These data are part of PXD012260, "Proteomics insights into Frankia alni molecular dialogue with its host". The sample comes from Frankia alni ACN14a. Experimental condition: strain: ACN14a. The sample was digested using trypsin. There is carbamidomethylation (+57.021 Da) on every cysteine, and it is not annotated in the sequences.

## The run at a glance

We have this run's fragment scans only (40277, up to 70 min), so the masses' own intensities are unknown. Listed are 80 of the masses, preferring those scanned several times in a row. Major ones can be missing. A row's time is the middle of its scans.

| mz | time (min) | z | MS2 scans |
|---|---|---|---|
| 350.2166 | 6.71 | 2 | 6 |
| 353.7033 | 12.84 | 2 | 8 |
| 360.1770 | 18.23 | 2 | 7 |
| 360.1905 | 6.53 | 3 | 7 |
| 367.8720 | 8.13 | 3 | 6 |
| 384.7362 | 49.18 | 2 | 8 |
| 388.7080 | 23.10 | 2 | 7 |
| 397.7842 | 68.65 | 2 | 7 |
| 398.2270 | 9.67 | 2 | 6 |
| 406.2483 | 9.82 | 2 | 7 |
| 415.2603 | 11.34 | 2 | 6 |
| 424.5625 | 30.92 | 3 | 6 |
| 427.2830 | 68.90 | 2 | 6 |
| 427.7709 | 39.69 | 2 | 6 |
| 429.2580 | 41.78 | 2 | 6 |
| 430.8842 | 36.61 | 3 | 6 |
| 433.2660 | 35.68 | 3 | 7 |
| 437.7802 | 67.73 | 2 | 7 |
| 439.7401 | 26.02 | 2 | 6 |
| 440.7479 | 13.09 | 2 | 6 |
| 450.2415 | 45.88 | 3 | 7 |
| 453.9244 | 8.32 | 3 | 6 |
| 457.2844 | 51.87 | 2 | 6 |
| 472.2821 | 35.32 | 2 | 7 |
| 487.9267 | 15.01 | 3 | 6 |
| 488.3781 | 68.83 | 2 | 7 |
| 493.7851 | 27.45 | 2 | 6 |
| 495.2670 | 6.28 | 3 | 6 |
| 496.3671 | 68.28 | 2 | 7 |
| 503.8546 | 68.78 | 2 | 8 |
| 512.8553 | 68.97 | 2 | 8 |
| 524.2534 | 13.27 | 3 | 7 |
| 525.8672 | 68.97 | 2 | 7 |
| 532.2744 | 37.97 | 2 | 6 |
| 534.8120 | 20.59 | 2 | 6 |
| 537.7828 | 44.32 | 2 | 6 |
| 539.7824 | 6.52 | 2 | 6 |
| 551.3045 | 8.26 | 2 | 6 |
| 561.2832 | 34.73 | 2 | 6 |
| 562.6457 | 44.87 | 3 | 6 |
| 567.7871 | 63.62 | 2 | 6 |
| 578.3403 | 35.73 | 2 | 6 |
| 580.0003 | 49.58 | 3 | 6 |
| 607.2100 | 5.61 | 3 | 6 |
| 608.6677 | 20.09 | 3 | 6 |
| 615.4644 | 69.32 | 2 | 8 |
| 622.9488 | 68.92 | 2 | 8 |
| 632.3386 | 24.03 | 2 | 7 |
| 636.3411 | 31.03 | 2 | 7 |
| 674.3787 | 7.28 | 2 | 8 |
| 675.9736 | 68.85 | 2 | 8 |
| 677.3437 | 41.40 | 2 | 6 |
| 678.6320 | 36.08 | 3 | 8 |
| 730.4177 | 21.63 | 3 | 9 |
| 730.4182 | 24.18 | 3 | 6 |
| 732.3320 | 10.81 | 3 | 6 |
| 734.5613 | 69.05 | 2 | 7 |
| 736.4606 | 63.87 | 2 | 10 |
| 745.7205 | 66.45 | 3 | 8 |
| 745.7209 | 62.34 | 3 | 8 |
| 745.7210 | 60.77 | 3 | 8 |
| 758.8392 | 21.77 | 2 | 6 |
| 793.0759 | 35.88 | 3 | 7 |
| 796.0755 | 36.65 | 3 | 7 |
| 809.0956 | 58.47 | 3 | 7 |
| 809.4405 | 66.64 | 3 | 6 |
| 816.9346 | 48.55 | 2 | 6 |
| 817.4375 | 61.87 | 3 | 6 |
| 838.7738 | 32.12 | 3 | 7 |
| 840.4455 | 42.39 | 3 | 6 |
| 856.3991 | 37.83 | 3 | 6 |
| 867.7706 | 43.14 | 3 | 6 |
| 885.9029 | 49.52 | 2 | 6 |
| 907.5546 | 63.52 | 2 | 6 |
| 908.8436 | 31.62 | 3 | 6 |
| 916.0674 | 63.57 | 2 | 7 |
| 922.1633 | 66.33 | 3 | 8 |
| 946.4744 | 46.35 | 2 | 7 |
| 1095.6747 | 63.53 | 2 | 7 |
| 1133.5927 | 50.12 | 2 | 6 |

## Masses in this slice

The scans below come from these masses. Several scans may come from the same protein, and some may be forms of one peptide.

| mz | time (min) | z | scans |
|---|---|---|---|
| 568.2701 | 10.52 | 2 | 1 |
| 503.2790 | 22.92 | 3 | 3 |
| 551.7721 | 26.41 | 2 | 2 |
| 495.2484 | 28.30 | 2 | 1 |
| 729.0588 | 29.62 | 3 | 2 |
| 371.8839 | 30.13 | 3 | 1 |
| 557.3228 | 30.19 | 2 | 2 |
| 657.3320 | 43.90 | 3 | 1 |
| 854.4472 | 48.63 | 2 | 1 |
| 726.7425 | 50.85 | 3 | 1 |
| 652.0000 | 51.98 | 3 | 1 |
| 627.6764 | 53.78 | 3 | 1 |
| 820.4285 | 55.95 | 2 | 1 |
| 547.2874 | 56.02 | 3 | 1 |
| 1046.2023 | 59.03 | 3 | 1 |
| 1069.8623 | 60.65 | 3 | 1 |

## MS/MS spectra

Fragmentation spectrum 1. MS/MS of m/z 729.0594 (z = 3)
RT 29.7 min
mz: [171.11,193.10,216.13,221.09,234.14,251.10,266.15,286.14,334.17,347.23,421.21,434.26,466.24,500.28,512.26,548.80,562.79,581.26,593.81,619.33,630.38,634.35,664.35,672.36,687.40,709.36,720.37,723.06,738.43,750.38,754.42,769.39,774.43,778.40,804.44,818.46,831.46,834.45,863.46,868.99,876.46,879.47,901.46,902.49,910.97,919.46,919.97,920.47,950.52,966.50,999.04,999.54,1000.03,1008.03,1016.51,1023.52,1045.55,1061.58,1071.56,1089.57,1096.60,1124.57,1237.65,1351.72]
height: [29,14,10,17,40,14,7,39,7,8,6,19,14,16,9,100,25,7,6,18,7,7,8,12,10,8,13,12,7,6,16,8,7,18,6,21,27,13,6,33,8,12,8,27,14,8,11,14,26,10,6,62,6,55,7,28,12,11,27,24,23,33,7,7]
What each peak is: 234.14 -> y2+ +SK, 347.23 -> y3+ +L, 434.26 -> y4+ +S, 630.38 -> y6+ +PV, 687.40 -> y7+ +G, 774.43 -> y8+ +S, 831.46 -> y9+ +G, 902.49 -> y10+ +A, 999.54 -> y11+ +P, 500.28 -> y11++, 1096.60 -> y12+ +P, 548.80 -> y12++, 1351.72 -> y15+ +PGT, 754.42 -> y16++ +R, 818.46 -> y17++ +K, 868.99 -> y18++ +T, 950.52 -> y19++ +Y, 1008.03 -> y20++ +D, 672.36 -> y20+++, 171.11 -> b2+ +GI, 286.14 -> b3+ +D, 834.45 -> b7+, 1089.57 -> b10+ +PGT, 593.81 -> b11++ +P, 778.40 -> b16++, 876.46 -> b18++ +PV, 919.97 -> b19++ +S, 216.13 -> y2-H2O+, 1237.65 -> y14-NH3+, 619.33 -> y14-NH3++, 1071.56 -> b10-H2O+, 769.39 -> b16-H2O++, 910.97 -> b19-H2O++, 1061.58 -> a10+, 723.06 -> p-H2O+++, 266.15 -> internal-PPA, 920.47 -> b19++ 13C
Leading candidate: GIDYTKRPGTPPAGSGPVSLSK (prob. 99%)
Source protein: Tellurium resistance protein terA (Partial) (terA, Q0RDE9)

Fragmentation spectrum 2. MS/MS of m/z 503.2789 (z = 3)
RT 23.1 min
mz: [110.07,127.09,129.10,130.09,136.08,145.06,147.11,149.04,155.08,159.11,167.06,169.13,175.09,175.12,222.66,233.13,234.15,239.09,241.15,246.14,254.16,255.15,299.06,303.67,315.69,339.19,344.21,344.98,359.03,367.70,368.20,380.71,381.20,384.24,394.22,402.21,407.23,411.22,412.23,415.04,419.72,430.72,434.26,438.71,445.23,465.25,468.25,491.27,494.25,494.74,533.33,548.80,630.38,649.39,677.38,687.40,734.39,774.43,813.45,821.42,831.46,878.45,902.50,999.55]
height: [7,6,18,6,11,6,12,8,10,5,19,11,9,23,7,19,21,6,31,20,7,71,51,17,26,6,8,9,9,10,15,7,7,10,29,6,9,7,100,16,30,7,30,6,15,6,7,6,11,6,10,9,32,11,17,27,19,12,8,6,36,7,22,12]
Relative to scan 1, this peptide measures about 677.34 Da lighter. Shared peaks include that scan's y4+, y6+, y7+, y8+, y9+, y10+, y11+ and y12++. Moved by the same mass, divided by the ion's charge: scan 1's b10+ to 412.23 (b4+ here), b11++ to 255.15 (b5++ here).
What each peak is: 147.11 -> y1+ +K, 234.15 -> y2+ +S, 434.26 -> y4+ +SL, 533.33 -> y5+ +V, 630.38 -> y6+ +P, 315.69 -> y6++, 687.40 -> y7+ +G, 344.21 -> y7++, 774.43 -> y8+ +S, 831.46 -> y9+ +G, 902.50 -> y10+ +A, 999.55 -> y11+ +P, 548.80 -> y12++ +P, 412.23 -> b4+, 255.15 -> b5++ +P, 303.67 -> b6++ +P, 677.38 -> b7+ +A, 339.19 -> b7++, 734.39 -> b8+ +G, 367.70 -> b8++, 821.42 -> b9+ +S, 411.22 -> b9++, 878.45 -> b10+ +G, 129.10 -> y1-H2O+, 130.09 -> y1-NH3+, 813.45 -> y9-H2O+, 407.23 -> y9-H2O++, 394.22 -> b4-H2O+, 491.27 -> b5-H2O+, 246.14 -> b5-H2O++, 402.21 -> b9-H2O++, 430.72 -> b10-H2O++, 384.24 -> a4+, 127.09 -> internal-PG-CO, 145.06 -> internal-GS, 155.08 -> internal-PG
Leading candidate: RPGTPPAGSGPVSLSK (prob. 99%)
Source protein: Tellurium resistance protein terA (Partial) (terA, Q0RDE9)

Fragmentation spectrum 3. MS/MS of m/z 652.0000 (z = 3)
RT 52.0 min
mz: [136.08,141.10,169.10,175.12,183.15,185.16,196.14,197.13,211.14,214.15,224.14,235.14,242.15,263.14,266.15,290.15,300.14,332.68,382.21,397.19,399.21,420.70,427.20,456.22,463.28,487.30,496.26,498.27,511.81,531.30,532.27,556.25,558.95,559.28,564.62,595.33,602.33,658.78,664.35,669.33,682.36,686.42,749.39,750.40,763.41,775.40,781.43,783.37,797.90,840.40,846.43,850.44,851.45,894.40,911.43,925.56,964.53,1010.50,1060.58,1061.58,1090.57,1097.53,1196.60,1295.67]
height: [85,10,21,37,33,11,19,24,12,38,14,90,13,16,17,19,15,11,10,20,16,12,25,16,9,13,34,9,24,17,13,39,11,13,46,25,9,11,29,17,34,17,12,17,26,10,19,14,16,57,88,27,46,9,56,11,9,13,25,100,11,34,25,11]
What each peak is: 175.12 -> y1+ +R, 290.15 -> y2+ +D, 427.20 -> y3+ +H, 556.25 -> y4+ +E, 669.33 -> y5+ +L, 783.37 -> y6+ +N, 840.40 -> y7+ +G, 420.70 -> y7++, 911.43 -> y8+ +A, 456.22 -> y8++, 1010.50 -> y9+ +V, 1097.53 -> y10+ +S, 1196.60 -> y11+ +V, 1295.67 -> y12+ +V, 797.90 -> y15++ +PAM, 532.27 -> y15+++, 846.43 -> y16++ +P, 564.62 -> y16+++, 263.14 -> b2+ +YV, 894.40 -> y8-NH3+, 235.14 -> a2+, 141.10 -> internal-PA-CO, 169.10 -> internal-PA, 197.13 -> internal-VP, 266.15 -> internal-PPA, 300.14 -> internal-PAM, 397.19 -> internal-PPAM, 399.21 -> internal-PAMV, 496.26 -> internal-PPAMV, 498.27 -> internal-PAMVV, 595.33 -> internal-PPAMVV, 136.08 -> imm. Y
Leading candidate: YVPPAMVVSVAGNLEHDR (prob. 99%)
Source protein: Zinc protease (FRAAL5752, Q0RDT2)

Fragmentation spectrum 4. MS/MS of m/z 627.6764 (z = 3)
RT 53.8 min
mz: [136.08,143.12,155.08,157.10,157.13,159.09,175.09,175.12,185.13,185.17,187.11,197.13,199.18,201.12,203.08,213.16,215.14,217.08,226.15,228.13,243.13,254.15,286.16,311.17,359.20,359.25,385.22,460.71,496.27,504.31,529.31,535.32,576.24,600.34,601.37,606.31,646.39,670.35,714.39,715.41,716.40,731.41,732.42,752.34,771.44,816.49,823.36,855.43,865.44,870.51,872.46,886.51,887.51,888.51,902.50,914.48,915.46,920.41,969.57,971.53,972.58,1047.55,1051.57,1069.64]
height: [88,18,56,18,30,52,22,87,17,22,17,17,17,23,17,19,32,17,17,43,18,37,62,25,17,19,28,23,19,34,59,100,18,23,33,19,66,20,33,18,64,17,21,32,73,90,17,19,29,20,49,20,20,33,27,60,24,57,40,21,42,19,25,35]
What each peak is: 175.12 -> y1+ +R, 601.37 -> y5+, 716.40 -> y6+ +D, 902.50 -> y8+ +SV, 217.08 -> b2+ +SE, 865.44 -> b8+, 1047.55 -> b10-H2O+
Leading candidate: SELVHGELLSVDEIIAR with an M+1 precursor (prob. 90%)
Source protein: Zinc protease (FRAAL5752, Q0RDT2)

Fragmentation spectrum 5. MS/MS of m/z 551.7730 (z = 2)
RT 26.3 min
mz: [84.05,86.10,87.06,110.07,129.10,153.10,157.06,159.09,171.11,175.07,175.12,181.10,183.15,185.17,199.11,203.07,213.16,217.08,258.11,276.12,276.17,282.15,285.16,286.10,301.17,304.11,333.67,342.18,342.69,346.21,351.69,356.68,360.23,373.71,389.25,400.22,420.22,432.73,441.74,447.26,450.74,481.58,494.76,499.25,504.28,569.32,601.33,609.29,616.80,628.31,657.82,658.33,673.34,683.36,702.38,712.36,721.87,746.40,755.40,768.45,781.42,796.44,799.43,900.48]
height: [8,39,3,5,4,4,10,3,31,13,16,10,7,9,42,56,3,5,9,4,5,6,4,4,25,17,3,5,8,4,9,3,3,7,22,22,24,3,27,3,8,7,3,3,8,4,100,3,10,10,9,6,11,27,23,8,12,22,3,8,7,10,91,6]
What each peak is: 175.12 -> y1+ +R, 276.17 -> y2+ +T, 389.25 -> y3+ +L, 504.28 -> y4+ +D, 601.33 -> y5+ +P, 301.17 -> y5++, 702.38 -> y6+ +T, 351.69 -> y6++, 799.43 -> y7+ +P, 400.22 -> y7++, 900.48 -> y8+ +T, 450.74 -> y8++, 203.07 -> b2+ +SD, 304.11 -> b3+ +T, 342.69 -> y6-H2O++, 781.42 -> y7-H2O+, 441.74 -> y8-H2O++, 499.25 -> y9-H2O++, 286.10 -> b3-H2O+, 175.07 -> a2+, 276.12 -> a3+, 171.11 -> internal-TP-CO, 181.10 -> internal-TP-H2O, 199.11 -> internal-TP, 217.08 -> internal-DT, 86.10 -> imm. L/I
Leading candidate: SDTPTPDLTR (prob. 99%)
Source protein: Zinc protease (FRAAL5752, Q0RDT2)

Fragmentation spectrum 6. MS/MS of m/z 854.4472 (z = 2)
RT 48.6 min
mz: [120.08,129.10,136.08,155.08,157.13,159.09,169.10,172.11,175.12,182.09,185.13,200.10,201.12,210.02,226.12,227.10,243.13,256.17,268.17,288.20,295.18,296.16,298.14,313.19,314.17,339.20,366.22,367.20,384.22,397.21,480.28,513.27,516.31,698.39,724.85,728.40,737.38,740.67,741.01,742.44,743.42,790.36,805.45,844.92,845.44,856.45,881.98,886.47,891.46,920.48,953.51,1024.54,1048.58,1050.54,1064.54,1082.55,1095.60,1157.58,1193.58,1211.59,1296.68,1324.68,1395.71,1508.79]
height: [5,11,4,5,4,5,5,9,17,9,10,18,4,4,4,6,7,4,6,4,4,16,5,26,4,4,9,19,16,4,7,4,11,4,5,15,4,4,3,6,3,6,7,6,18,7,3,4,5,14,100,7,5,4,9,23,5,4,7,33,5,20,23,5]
What each peak is: 175.12 -> y1+ +R, 288.20 -> y2+ +L, 516.31 -> y4+ +EV, 728.40 -> y6+ +PD, 856.45 -> y8+ +GA, 953.51 -> y9+ +P, 1082.55 -> y10+ +E, 1211.59 -> y11+ +E, 1324.68 -> y12+ +L, 1395.71 -> y13+ +A, 1508.79 -> y14+ +I, 200.10 -> b2+ +QA, 313.19 -> b3+ +I, 384.22 -> b4+ +A, 1064.54 -> y10-H2O+, 1193.58 -> y11-H2O+, 182.09 -> b2-H2O+, 295.18 -> b3-H2O+, 296.16 -> b3-NH3+, 366.22 -> b4-H2O+, 367.20 -> b4-NH3+, 480.28 -> b5-NH3+, 737.38 -> b7-H2O+, 891.46 -> b9-H2O+, 172.11 -> a2+, 845.44 -> p-H2O++, 155.08 -> internal-PG, 157.13 -> internal-AI-CO, 169.10 -> internal-AP, 185.13 -> internal-AI, 226.12 -> internal-PGA, 227.10 -> internal-EP, 243.13 -> internal-LE, 256.17 -> internal-AIA, 314.17 -> internal-ALE
Leading candidate: QAIALEEPGAPDEVLR (prob. 99%)
Source protein: RNA nucleotidyltransferase (cca, Q0RAQ5)

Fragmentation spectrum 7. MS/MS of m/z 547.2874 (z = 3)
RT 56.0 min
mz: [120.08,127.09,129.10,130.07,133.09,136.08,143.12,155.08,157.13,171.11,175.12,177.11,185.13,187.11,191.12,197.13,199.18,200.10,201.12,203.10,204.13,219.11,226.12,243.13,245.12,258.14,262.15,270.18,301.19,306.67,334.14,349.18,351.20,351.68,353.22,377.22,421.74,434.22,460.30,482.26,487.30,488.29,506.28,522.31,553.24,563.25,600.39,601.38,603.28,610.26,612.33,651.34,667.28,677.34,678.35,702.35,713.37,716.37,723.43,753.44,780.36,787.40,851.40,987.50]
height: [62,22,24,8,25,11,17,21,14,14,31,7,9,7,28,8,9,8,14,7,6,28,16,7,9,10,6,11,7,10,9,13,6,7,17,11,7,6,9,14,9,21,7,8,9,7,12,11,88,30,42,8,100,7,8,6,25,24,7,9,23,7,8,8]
What each peak is: 175.12 -> y1+ +R, 262.15 -> y2+ +S, 349.18 -> y3+ +S, 553.24 -> y5+ +GM(ox), 610.26 -> y6+ +G, 667.28 -> y7+ +G, 334.14 -> y7++, 780.36 -> y8+ +L, 851.40 -> y9+ +A, 219.11 -> b2+ +FA, 488.29 -> b5+ +LGV, 601.38 -> b6+ +L, 245.12 -> y2-NH3+, 603.28 -> y7-CH4SO+, 716.37 -> y8-CH4SO+, 191.12 -> a2+, 270.18 -> internal-LGV, 120.08 -> imm. F
Leading candidate: FALGVLSTALGGGM(ox)SSR (prob. 99%)
Source protein: Zinc protease (FRAAL5752, Q0RDT2)

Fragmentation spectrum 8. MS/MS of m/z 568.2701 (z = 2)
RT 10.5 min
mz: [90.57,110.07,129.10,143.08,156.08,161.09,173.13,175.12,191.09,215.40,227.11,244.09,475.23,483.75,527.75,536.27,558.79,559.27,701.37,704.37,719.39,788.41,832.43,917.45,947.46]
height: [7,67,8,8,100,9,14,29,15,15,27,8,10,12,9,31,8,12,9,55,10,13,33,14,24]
What each peak is: 175.12 -> y1+ +R, 704.37 -> y8+, 832.43 -> y10+ +GA, 947.46 -> y11+ +D, 161.09 -> a2+, 559.27 -> p-H2O++, 244.09 -> internal-DGA
Leading candidate: STDGAGGTGASVR (prob. 90%)
Source protein: Zinc protease (FRAAL5752, Q0RDT2)

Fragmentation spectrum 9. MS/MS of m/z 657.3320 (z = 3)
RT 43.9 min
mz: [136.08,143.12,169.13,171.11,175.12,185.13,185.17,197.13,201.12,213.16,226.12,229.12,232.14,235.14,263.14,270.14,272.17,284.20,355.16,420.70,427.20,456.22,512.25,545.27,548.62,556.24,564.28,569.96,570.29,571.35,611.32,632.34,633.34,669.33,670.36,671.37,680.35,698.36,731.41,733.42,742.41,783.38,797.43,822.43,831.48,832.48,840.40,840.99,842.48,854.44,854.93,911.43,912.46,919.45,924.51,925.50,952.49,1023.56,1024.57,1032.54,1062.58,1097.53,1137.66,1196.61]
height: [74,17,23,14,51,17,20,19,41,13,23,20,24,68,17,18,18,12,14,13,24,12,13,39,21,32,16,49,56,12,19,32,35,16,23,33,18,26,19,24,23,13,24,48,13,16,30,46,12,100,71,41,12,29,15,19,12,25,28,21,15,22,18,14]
Compared with scan 3, the neutral mass is about 16.00 Da heavier. Shared peaks include that scan's y5+, y6+, y7+, y7++, y8+, y8++, y10+ and y11+. Moved by the same mass, divided by the ion's charge: that scan's y16++ to 854.44, y16+++ to 569.96.
What each peak is: 175.12 -> y1+ +R, 427.20 -> y3+ +HD, 556.24 -> y4+ +E, 669.33 -> y5+ +L, 783.38 -> y6+ +N, 840.40 -> y7+ +G, 420.70 -> y7++, 911.43 -> y8+ +A, 456.22 -> y8++, 1097.53 -> y10+ +SV, 1196.61 -> y11+ +V, 854.44 -> y16++, 569.96 -> y16+++, 263.14 -> b2+ +YV, 822.43 -> y16-CH4SO++, 611.32 -> b6-CH4SO+, 235.14 -> a2+, 512.25 -> internal-PPAM(ox)V, 136.08 -> imm. Y, 570.29 -> y16+++ 13C
Leading candidate: YVPPAM(ox)VVSVAGNLEHDR (prob. 99%)
Source protein: Zinc protease (FRAAL5752, Q0RDT2)

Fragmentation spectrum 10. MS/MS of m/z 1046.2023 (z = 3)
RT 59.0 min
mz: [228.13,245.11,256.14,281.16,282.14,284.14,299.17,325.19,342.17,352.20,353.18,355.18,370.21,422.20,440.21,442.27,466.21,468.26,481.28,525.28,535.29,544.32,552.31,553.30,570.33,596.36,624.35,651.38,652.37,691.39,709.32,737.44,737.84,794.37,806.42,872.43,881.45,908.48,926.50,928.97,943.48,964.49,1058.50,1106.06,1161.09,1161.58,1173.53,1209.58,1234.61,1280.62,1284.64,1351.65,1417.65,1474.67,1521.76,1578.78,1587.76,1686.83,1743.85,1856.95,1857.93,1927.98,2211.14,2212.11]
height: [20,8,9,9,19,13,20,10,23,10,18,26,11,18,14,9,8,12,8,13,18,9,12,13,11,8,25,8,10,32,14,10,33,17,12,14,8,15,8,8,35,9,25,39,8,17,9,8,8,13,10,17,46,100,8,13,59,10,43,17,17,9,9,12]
What each peak is: 544.32 -> y6+, 691.39 -> y7+ +F, 806.42 -> y8+ +D, 943.48 -> y9+ +H, 1058.50 -> y10+ +D, 1173.53 -> y11+ +D, 1417.65 -> y13+ +PF, 709.32 -> y13++, 1474.67 -> y14+ +G, 737.84 -> y14++, 1587.76 -> y15+ +I, 1686.83 -> y16+ +V, 1743.85 -> y17+ +G, 872.43 -> y17++, 928.97 -> y18++ +L, 1927.98 -> y19+ +A, 964.49 -> y19++, 1106.06 -> y21++ +PW, 1234.61 -> y23++ +EQ, 228.13 -> b2+ +QV, 299.17 -> b3+ +A, 370.21 -> b4+ +A, 570.33 -> b6+ +SL, 926.50 -> b9+ +VEQ, 1161.58 -> y22-NH3++, 281.16 -> b3-H2O+, 282.14 -> b3-NH3+, 352.20 -> b4-H2O+, 353.18 -> b4-NH3+, 440.21 -> b5-NH3+, 552.31 -> b6-H2O+, 553.30 -> b6-NH3+, 651.38 -> b7-H2O+, 652.37 -> b7-NH3+, 908.48 -> b9-H2O+, 256.14 -> internal-PW-CO, 284.14 -> internal-PW, 355.18 -> internal-PWA, 468.26 -> internal-PWAL, 525.28 -> internal-PWALG, 624.35 -> internal-PWALGV
Leading candidate: QVAASLVEQPWALGVIGPFDDHDFGAAVAR (prob. 99%)
Source protein: Zinc protease (FRAAL5752, Q0RDT2)

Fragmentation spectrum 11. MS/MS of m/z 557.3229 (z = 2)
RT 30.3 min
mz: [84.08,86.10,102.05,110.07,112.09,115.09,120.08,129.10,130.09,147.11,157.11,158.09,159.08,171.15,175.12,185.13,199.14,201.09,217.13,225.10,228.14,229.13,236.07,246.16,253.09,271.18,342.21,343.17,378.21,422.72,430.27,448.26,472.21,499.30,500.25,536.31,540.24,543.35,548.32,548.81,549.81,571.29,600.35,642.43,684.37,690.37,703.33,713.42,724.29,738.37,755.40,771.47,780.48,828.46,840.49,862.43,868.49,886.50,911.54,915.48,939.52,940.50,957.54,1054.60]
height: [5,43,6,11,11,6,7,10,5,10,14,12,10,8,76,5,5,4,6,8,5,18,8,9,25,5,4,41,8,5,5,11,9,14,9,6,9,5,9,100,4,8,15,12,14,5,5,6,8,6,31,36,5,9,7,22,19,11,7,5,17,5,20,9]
What each peak is: 175.12 -> y1+ +R, 246.16 -> y2+ +A, 430.27 -> y4+ +AI, 543.35 -> y5+ +L, 642.43 -> y6+ +V, 771.47 -> y7+ +E, 886.50 -> y8+ +D, 957.54 -> y9+ +A, 228.14 -> b2+ +RA, 343.17 -> b3+ +D, 472.21 -> b4+ +E, 571.29 -> b5+ +V, 684.37 -> b6+ +L, 755.40 -> b7+ +A, 378.21 -> b7++, 868.49 -> b8+ +I, 939.52 -> b9+ +A, 157.11 -> y1-H2O+, 158.09 -> y1-NH3+, 229.13 -> y2-NH3+, 342.21 -> y3-NH3+, 940.50 -> y9-NH3+, 738.37 -> b7-NH3+, 840.49 -> a8+, 548.32 -> p-H2O++, 548.81 -> p-NH3++, 185.13 -> internal-LA, 86.10 -> imm. L/I, 102.05 -> imm. E, 112.09 -> imm. R-NH3
Leading candidate: RADEVLAIAR (prob. 99%)
Source protein: Zinc protease (FRAAL5752, Q0RDT2)

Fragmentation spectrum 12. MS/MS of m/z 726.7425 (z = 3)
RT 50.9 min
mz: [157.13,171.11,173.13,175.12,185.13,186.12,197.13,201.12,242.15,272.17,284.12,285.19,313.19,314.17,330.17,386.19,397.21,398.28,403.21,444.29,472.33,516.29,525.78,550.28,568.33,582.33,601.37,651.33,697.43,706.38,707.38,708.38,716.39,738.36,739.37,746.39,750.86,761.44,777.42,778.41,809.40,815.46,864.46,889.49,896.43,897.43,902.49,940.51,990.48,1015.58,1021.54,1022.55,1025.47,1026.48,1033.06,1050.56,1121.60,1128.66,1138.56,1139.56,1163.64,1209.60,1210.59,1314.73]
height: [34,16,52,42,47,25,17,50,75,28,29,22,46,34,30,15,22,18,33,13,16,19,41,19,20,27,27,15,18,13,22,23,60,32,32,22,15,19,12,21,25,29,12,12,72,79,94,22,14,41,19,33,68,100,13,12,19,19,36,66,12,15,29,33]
What each peak is: 175.12 -> y1+ +R, 472.33 -> y4+ +IIA, 601.37 -> y5+ +E, 716.39 -> y6+ +D, 815.46 -> y7+ +V, 902.49 -> y8+ +S, 1015.58 -> y9+ +L, 1128.66 -> y10+ +L, 1314.73 -> y12+ +GE, 940.51 -> y17++, 1033.06 -> y19++ +GK, 171.11 -> b2+ +LG, 1050.56 -> b10+, 525.78 -> b10++, 1163.64 -> b11+ +L, 582.33 -> b11++, 330.17 -> internal-SEL
Leading candidate: LGKSELVHGELLSVDEIIAR (prob. 99%)
Source protein: Zinc protease (FRAAL5752, Q0RDT2)
Likely co-fragmented peptide: AGLALESASTFPMR, 2+, precursor 725.87. Ions: 242.15 -> b3+, 313.19 -> b4+, 403.21 -> y3+, 550.28 -> y4+, 651.33 -> y5+, 738.36 -> y6+, 809.40 -> y7+, 896.43 -> y8+, 1025.47 -> y9+, 1138.56 -> y10+, 1209.60 -> y11+

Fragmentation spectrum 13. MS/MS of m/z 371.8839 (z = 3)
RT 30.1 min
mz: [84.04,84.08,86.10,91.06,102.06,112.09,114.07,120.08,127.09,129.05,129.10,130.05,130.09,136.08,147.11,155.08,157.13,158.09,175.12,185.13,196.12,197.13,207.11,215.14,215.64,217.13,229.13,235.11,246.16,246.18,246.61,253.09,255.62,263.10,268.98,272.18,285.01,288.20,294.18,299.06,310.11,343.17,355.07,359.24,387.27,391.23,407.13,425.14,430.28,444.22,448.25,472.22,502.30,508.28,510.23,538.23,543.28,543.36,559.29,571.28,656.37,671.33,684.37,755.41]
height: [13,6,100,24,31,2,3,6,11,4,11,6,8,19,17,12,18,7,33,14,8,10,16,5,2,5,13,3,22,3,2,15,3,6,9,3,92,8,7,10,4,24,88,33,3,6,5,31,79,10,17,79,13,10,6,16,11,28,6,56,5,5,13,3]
Same neutral mass as scan 11, at another charge and at about the same time. Shared peaks include that scan's b4+, b5+, b6+, b7+, y1+, y2+, y4+ and y5+.
What each peak is: 175.12 -> y1+ +R, 246.16 -> y2+ +A, 359.24 -> y3+ +I, 430.28 -> y4+ +A, 215.64 -> y4++, 543.36 -> y5+ +L, 272.18 -> y5++, 343.17 -> b3+ +RAD, 472.22 -> b4+ +E, 571.28 -> b5+ +V, 684.37 -> b6+ +L, 755.41 -> b7+ +A, 158.09 -> y1-NH3+, 229.13 -> y2-NH3+, 444.22 -> a4+, 656.37 -> a6+, 157.13 -> internal-LA-CO, 185.13 -> internal-LA, 84.04 -> imm. E-H2O, 86.10 -> imm. L/I, 102.06 -> imm. E, 112.09 -> imm. R-NH3
Leading candidate: RADEVLAIAR (prob. 99%)
Source protein: Zinc protease (FRAAL5752, Q0RDT2)

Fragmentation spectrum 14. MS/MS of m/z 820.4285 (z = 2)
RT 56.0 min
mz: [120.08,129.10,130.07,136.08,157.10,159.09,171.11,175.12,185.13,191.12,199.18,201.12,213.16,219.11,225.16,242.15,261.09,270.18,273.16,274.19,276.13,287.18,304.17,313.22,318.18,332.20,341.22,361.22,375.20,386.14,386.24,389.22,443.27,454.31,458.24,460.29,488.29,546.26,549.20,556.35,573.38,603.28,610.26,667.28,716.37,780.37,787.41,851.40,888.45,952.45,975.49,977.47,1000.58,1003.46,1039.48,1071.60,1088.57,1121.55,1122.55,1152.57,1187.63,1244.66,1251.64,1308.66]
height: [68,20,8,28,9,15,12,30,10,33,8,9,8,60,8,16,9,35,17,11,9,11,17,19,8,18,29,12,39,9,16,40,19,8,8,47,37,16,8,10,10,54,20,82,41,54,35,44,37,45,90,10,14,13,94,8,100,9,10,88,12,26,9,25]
The same neutral mass as scan 7, at another charge and at about the same time. Shared peaks include scan 7's b2+, b5+, y1+, y6+, y7+, y8+ and y9+.
What each peak is: 175.12 -> y1+ +R, 610.26 -> y6+, 667.28 -> y7+ +G, 780.37 -> y8+ +L, 851.40 -> y9+ +A, 952.45 -> y10+ +T, 1039.48 -> y11+ +S, 1152.57 -> y12+ +L, 1251.64 -> y13+ +V, 1308.66 -> y14+ +G, 219.11 -> b2+ +FA, 332.20 -> b3+ +L, 389.22 -> b4+ +G, 488.29 -> b5+ +V, 546.26 -> y6-CH4SO+, 603.28 -> y7-CH4SO+, 716.37 -> y8-CH4SO+, 787.41 -> y9-CH4SO+, 888.45 -> y10-CH4SO+, 975.49 -> y11-CH4SO+, 1088.57 -> y12-CH4SO+, 1187.63 -> y13-CH4SO+, 1244.66 -> y14-CH4SO+, 191.12 -> a2+, 361.22 -> a4+, 460.29 -> a5+, 129.10 -> internal-GV-CO, 157.10 -> internal-GV, 171.11 -> internal-LG, 185.13 -> internal-AL, 201.12 -> internal-LS, 213.16 -> internal-VL, 242.15 -> internal-ALG, 270.18 -> internal-LGV, 341.22 -> internal-ALGV, 120.08 -> imm. F
Leading candidate: FALGVLSTALGGGM(ox)SSR (prob. 99%)
Source protein: Zinc protease (FRAAL5752, Q0RDT2)

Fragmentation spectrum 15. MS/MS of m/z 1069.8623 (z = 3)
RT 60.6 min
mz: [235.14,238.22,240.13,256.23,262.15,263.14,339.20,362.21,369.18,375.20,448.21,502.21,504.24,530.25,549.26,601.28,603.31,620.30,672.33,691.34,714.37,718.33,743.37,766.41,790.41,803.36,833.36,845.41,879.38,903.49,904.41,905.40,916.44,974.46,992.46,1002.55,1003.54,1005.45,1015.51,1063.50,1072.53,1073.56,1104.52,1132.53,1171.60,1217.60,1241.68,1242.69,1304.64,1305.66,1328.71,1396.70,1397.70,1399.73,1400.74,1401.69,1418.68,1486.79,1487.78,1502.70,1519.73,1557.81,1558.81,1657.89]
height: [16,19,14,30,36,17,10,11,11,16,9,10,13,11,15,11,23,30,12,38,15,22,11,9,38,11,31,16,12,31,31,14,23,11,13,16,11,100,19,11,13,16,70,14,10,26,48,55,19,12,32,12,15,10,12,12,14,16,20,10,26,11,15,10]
What each peak is: 375.20 -> y3+ +AER, 504.24 -> y4+ +E, 603.31 -> y5+ +V, 718.33 -> y6+ +D, 833.36 -> y7+ +D, 904.41 -> y8+ +A, 1005.45 -> y9+ +T, 1104.52 -> y10+ +V, 1217.60 -> y11+ +L, 1304.64 -> y12+ +S, 1418.68 -> y13+ +N, 1519.73 -> y14+ +T, 530.25 -> b5+, 714.37 -> b7+ +LA, 845.41 -> b8+ +M, 916.44 -> b9+ +A, 1015.51 -> b10+ +V, 1072.53 -> b11+ +G, 1171.60 -> b12+ +V, 1502.70 -> y14-NH3+
Leading candidate: VLDSDLAMAVGVVADMVTNSLVTADDVEAER with an M+2 precursor (prob. 98%)
Source protein: Zinc protease (FRAAL5752, Q0RDT2)

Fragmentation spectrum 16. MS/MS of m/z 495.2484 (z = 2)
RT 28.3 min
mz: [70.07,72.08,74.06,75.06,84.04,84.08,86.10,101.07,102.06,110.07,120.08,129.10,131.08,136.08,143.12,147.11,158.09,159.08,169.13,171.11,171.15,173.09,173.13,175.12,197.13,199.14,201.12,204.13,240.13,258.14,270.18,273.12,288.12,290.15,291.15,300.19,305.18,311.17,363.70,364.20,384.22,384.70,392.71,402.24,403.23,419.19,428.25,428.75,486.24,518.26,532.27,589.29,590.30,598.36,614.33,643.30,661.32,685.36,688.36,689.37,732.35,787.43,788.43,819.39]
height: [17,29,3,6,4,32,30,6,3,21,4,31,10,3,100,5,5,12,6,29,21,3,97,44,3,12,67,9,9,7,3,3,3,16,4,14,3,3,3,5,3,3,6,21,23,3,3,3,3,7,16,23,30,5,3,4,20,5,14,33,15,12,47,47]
What each peak is: 175.12 -> y1+ +R, 290.15 -> y2+ +D, 403.23 -> y3+ +L, 532.27 -> y4+ +E, 661.32 -> y5+ +E, 732.35 -> y6+ +A, 819.39 -> y7+ +S, 171.11 -> b2+ +GI, 258.14 -> b3+ +S, 158.09 -> y1-NH3+, 273.12 -> y2-NH3+, 643.30 -> y5-H2O+, 240.13 -> b3-H2O+, 311.17 -> b4-H2O+, 143.12 -> a2+, 486.24 -> p-H2O++, 288.12 -> internal-SAE, 84.04 -> imm. E-H2O, 86.10 -> imm. L/I, 102.06 -> imm. E
Leading candidate: GISAEELDR (prob. 99%)
Source protein: Zinc protease (FRAAL5752, Q0RDT2)
Likely co-fragmented peptide: TVVVAVEDR, 2+, precursor 494.28. Ions: 201.12 -> b2+, 300.19 -> b3+, 419.19 -> y3+, 518.26 -> y4+, 589.29 -> y5+, 688.36 -> y6+, 787.43 -> y7+

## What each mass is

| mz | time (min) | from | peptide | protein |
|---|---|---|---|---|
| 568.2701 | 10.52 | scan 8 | STDGAGGTGASVR | Zinc protease (Q0RDT2) |
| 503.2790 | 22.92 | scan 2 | RPGTPPAGSGPVSLSK | terA |
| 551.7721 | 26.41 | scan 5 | SDTPTPDLTR | Zinc protease (Q0RDT2) |
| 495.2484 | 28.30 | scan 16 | GISAEELDR | Zinc protease (Q0RDT2) |
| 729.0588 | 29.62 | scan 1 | GIDYTKRPGTPPAGSGPVSLSK | terA |
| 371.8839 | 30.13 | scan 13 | RADEVLAIAR | Zinc protease (Q0RDT2) |
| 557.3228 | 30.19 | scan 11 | RADEVLAIAR | Zinc protease (Q0RDT2) |
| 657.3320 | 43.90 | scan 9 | YVPPAM(ox)VVSVAGNLEHDR | Zinc protease (Q0RDT2) |
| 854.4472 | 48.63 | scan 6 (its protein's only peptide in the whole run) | QAIALEEPGAPDEVLR | cca (rests on one peptide) |
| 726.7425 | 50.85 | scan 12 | LGKSELVHGELLSVDEIIAR | Zinc protease (Q0RDT2) |
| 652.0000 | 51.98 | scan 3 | YVPPAMVVSVAGNLEHDR | Zinc protease (Q0RDT2) |
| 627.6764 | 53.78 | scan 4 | SELVHGELLSVDEIIAR with an M+1 precursor | Zinc protease (Q0RDT2) |
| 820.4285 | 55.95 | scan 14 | FALGVLSTALGGGM(ox)SSR | Zinc protease (Q0RDT2) |
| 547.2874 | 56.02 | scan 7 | FALGVLSTALGGGM(ox)SSR | Zinc protease (Q0RDT2) |
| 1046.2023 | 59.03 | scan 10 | QVAASLVEQPWALGVIGPFDDHDFGAAVAR | Zinc protease (Q0RDT2) |
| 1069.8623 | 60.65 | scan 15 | VLDSDLAMAVGVVADMVTNSLVTADDVEAER with an M+2 precursor | Zinc protease (Q0RDT2) |

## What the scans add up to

- Scans 1 and 2: 2 peptides of Tellurium resistance protein terA (Partial) (terA, Q0RDE9). These scans cover residues 2-23 of its 226 residues.
- Scans 3, 4, 5, 7, 8, 9, 10, 11, 12, 13, 14, 15 and 16: 10 peptides of Zinc protease (FRAAL5752, Q0RDT2). These scans cover residues 2-24, 139-169, 228-245, 307-323, 361-370, 380-388, 411-430 and 441-470 of its 470 residues.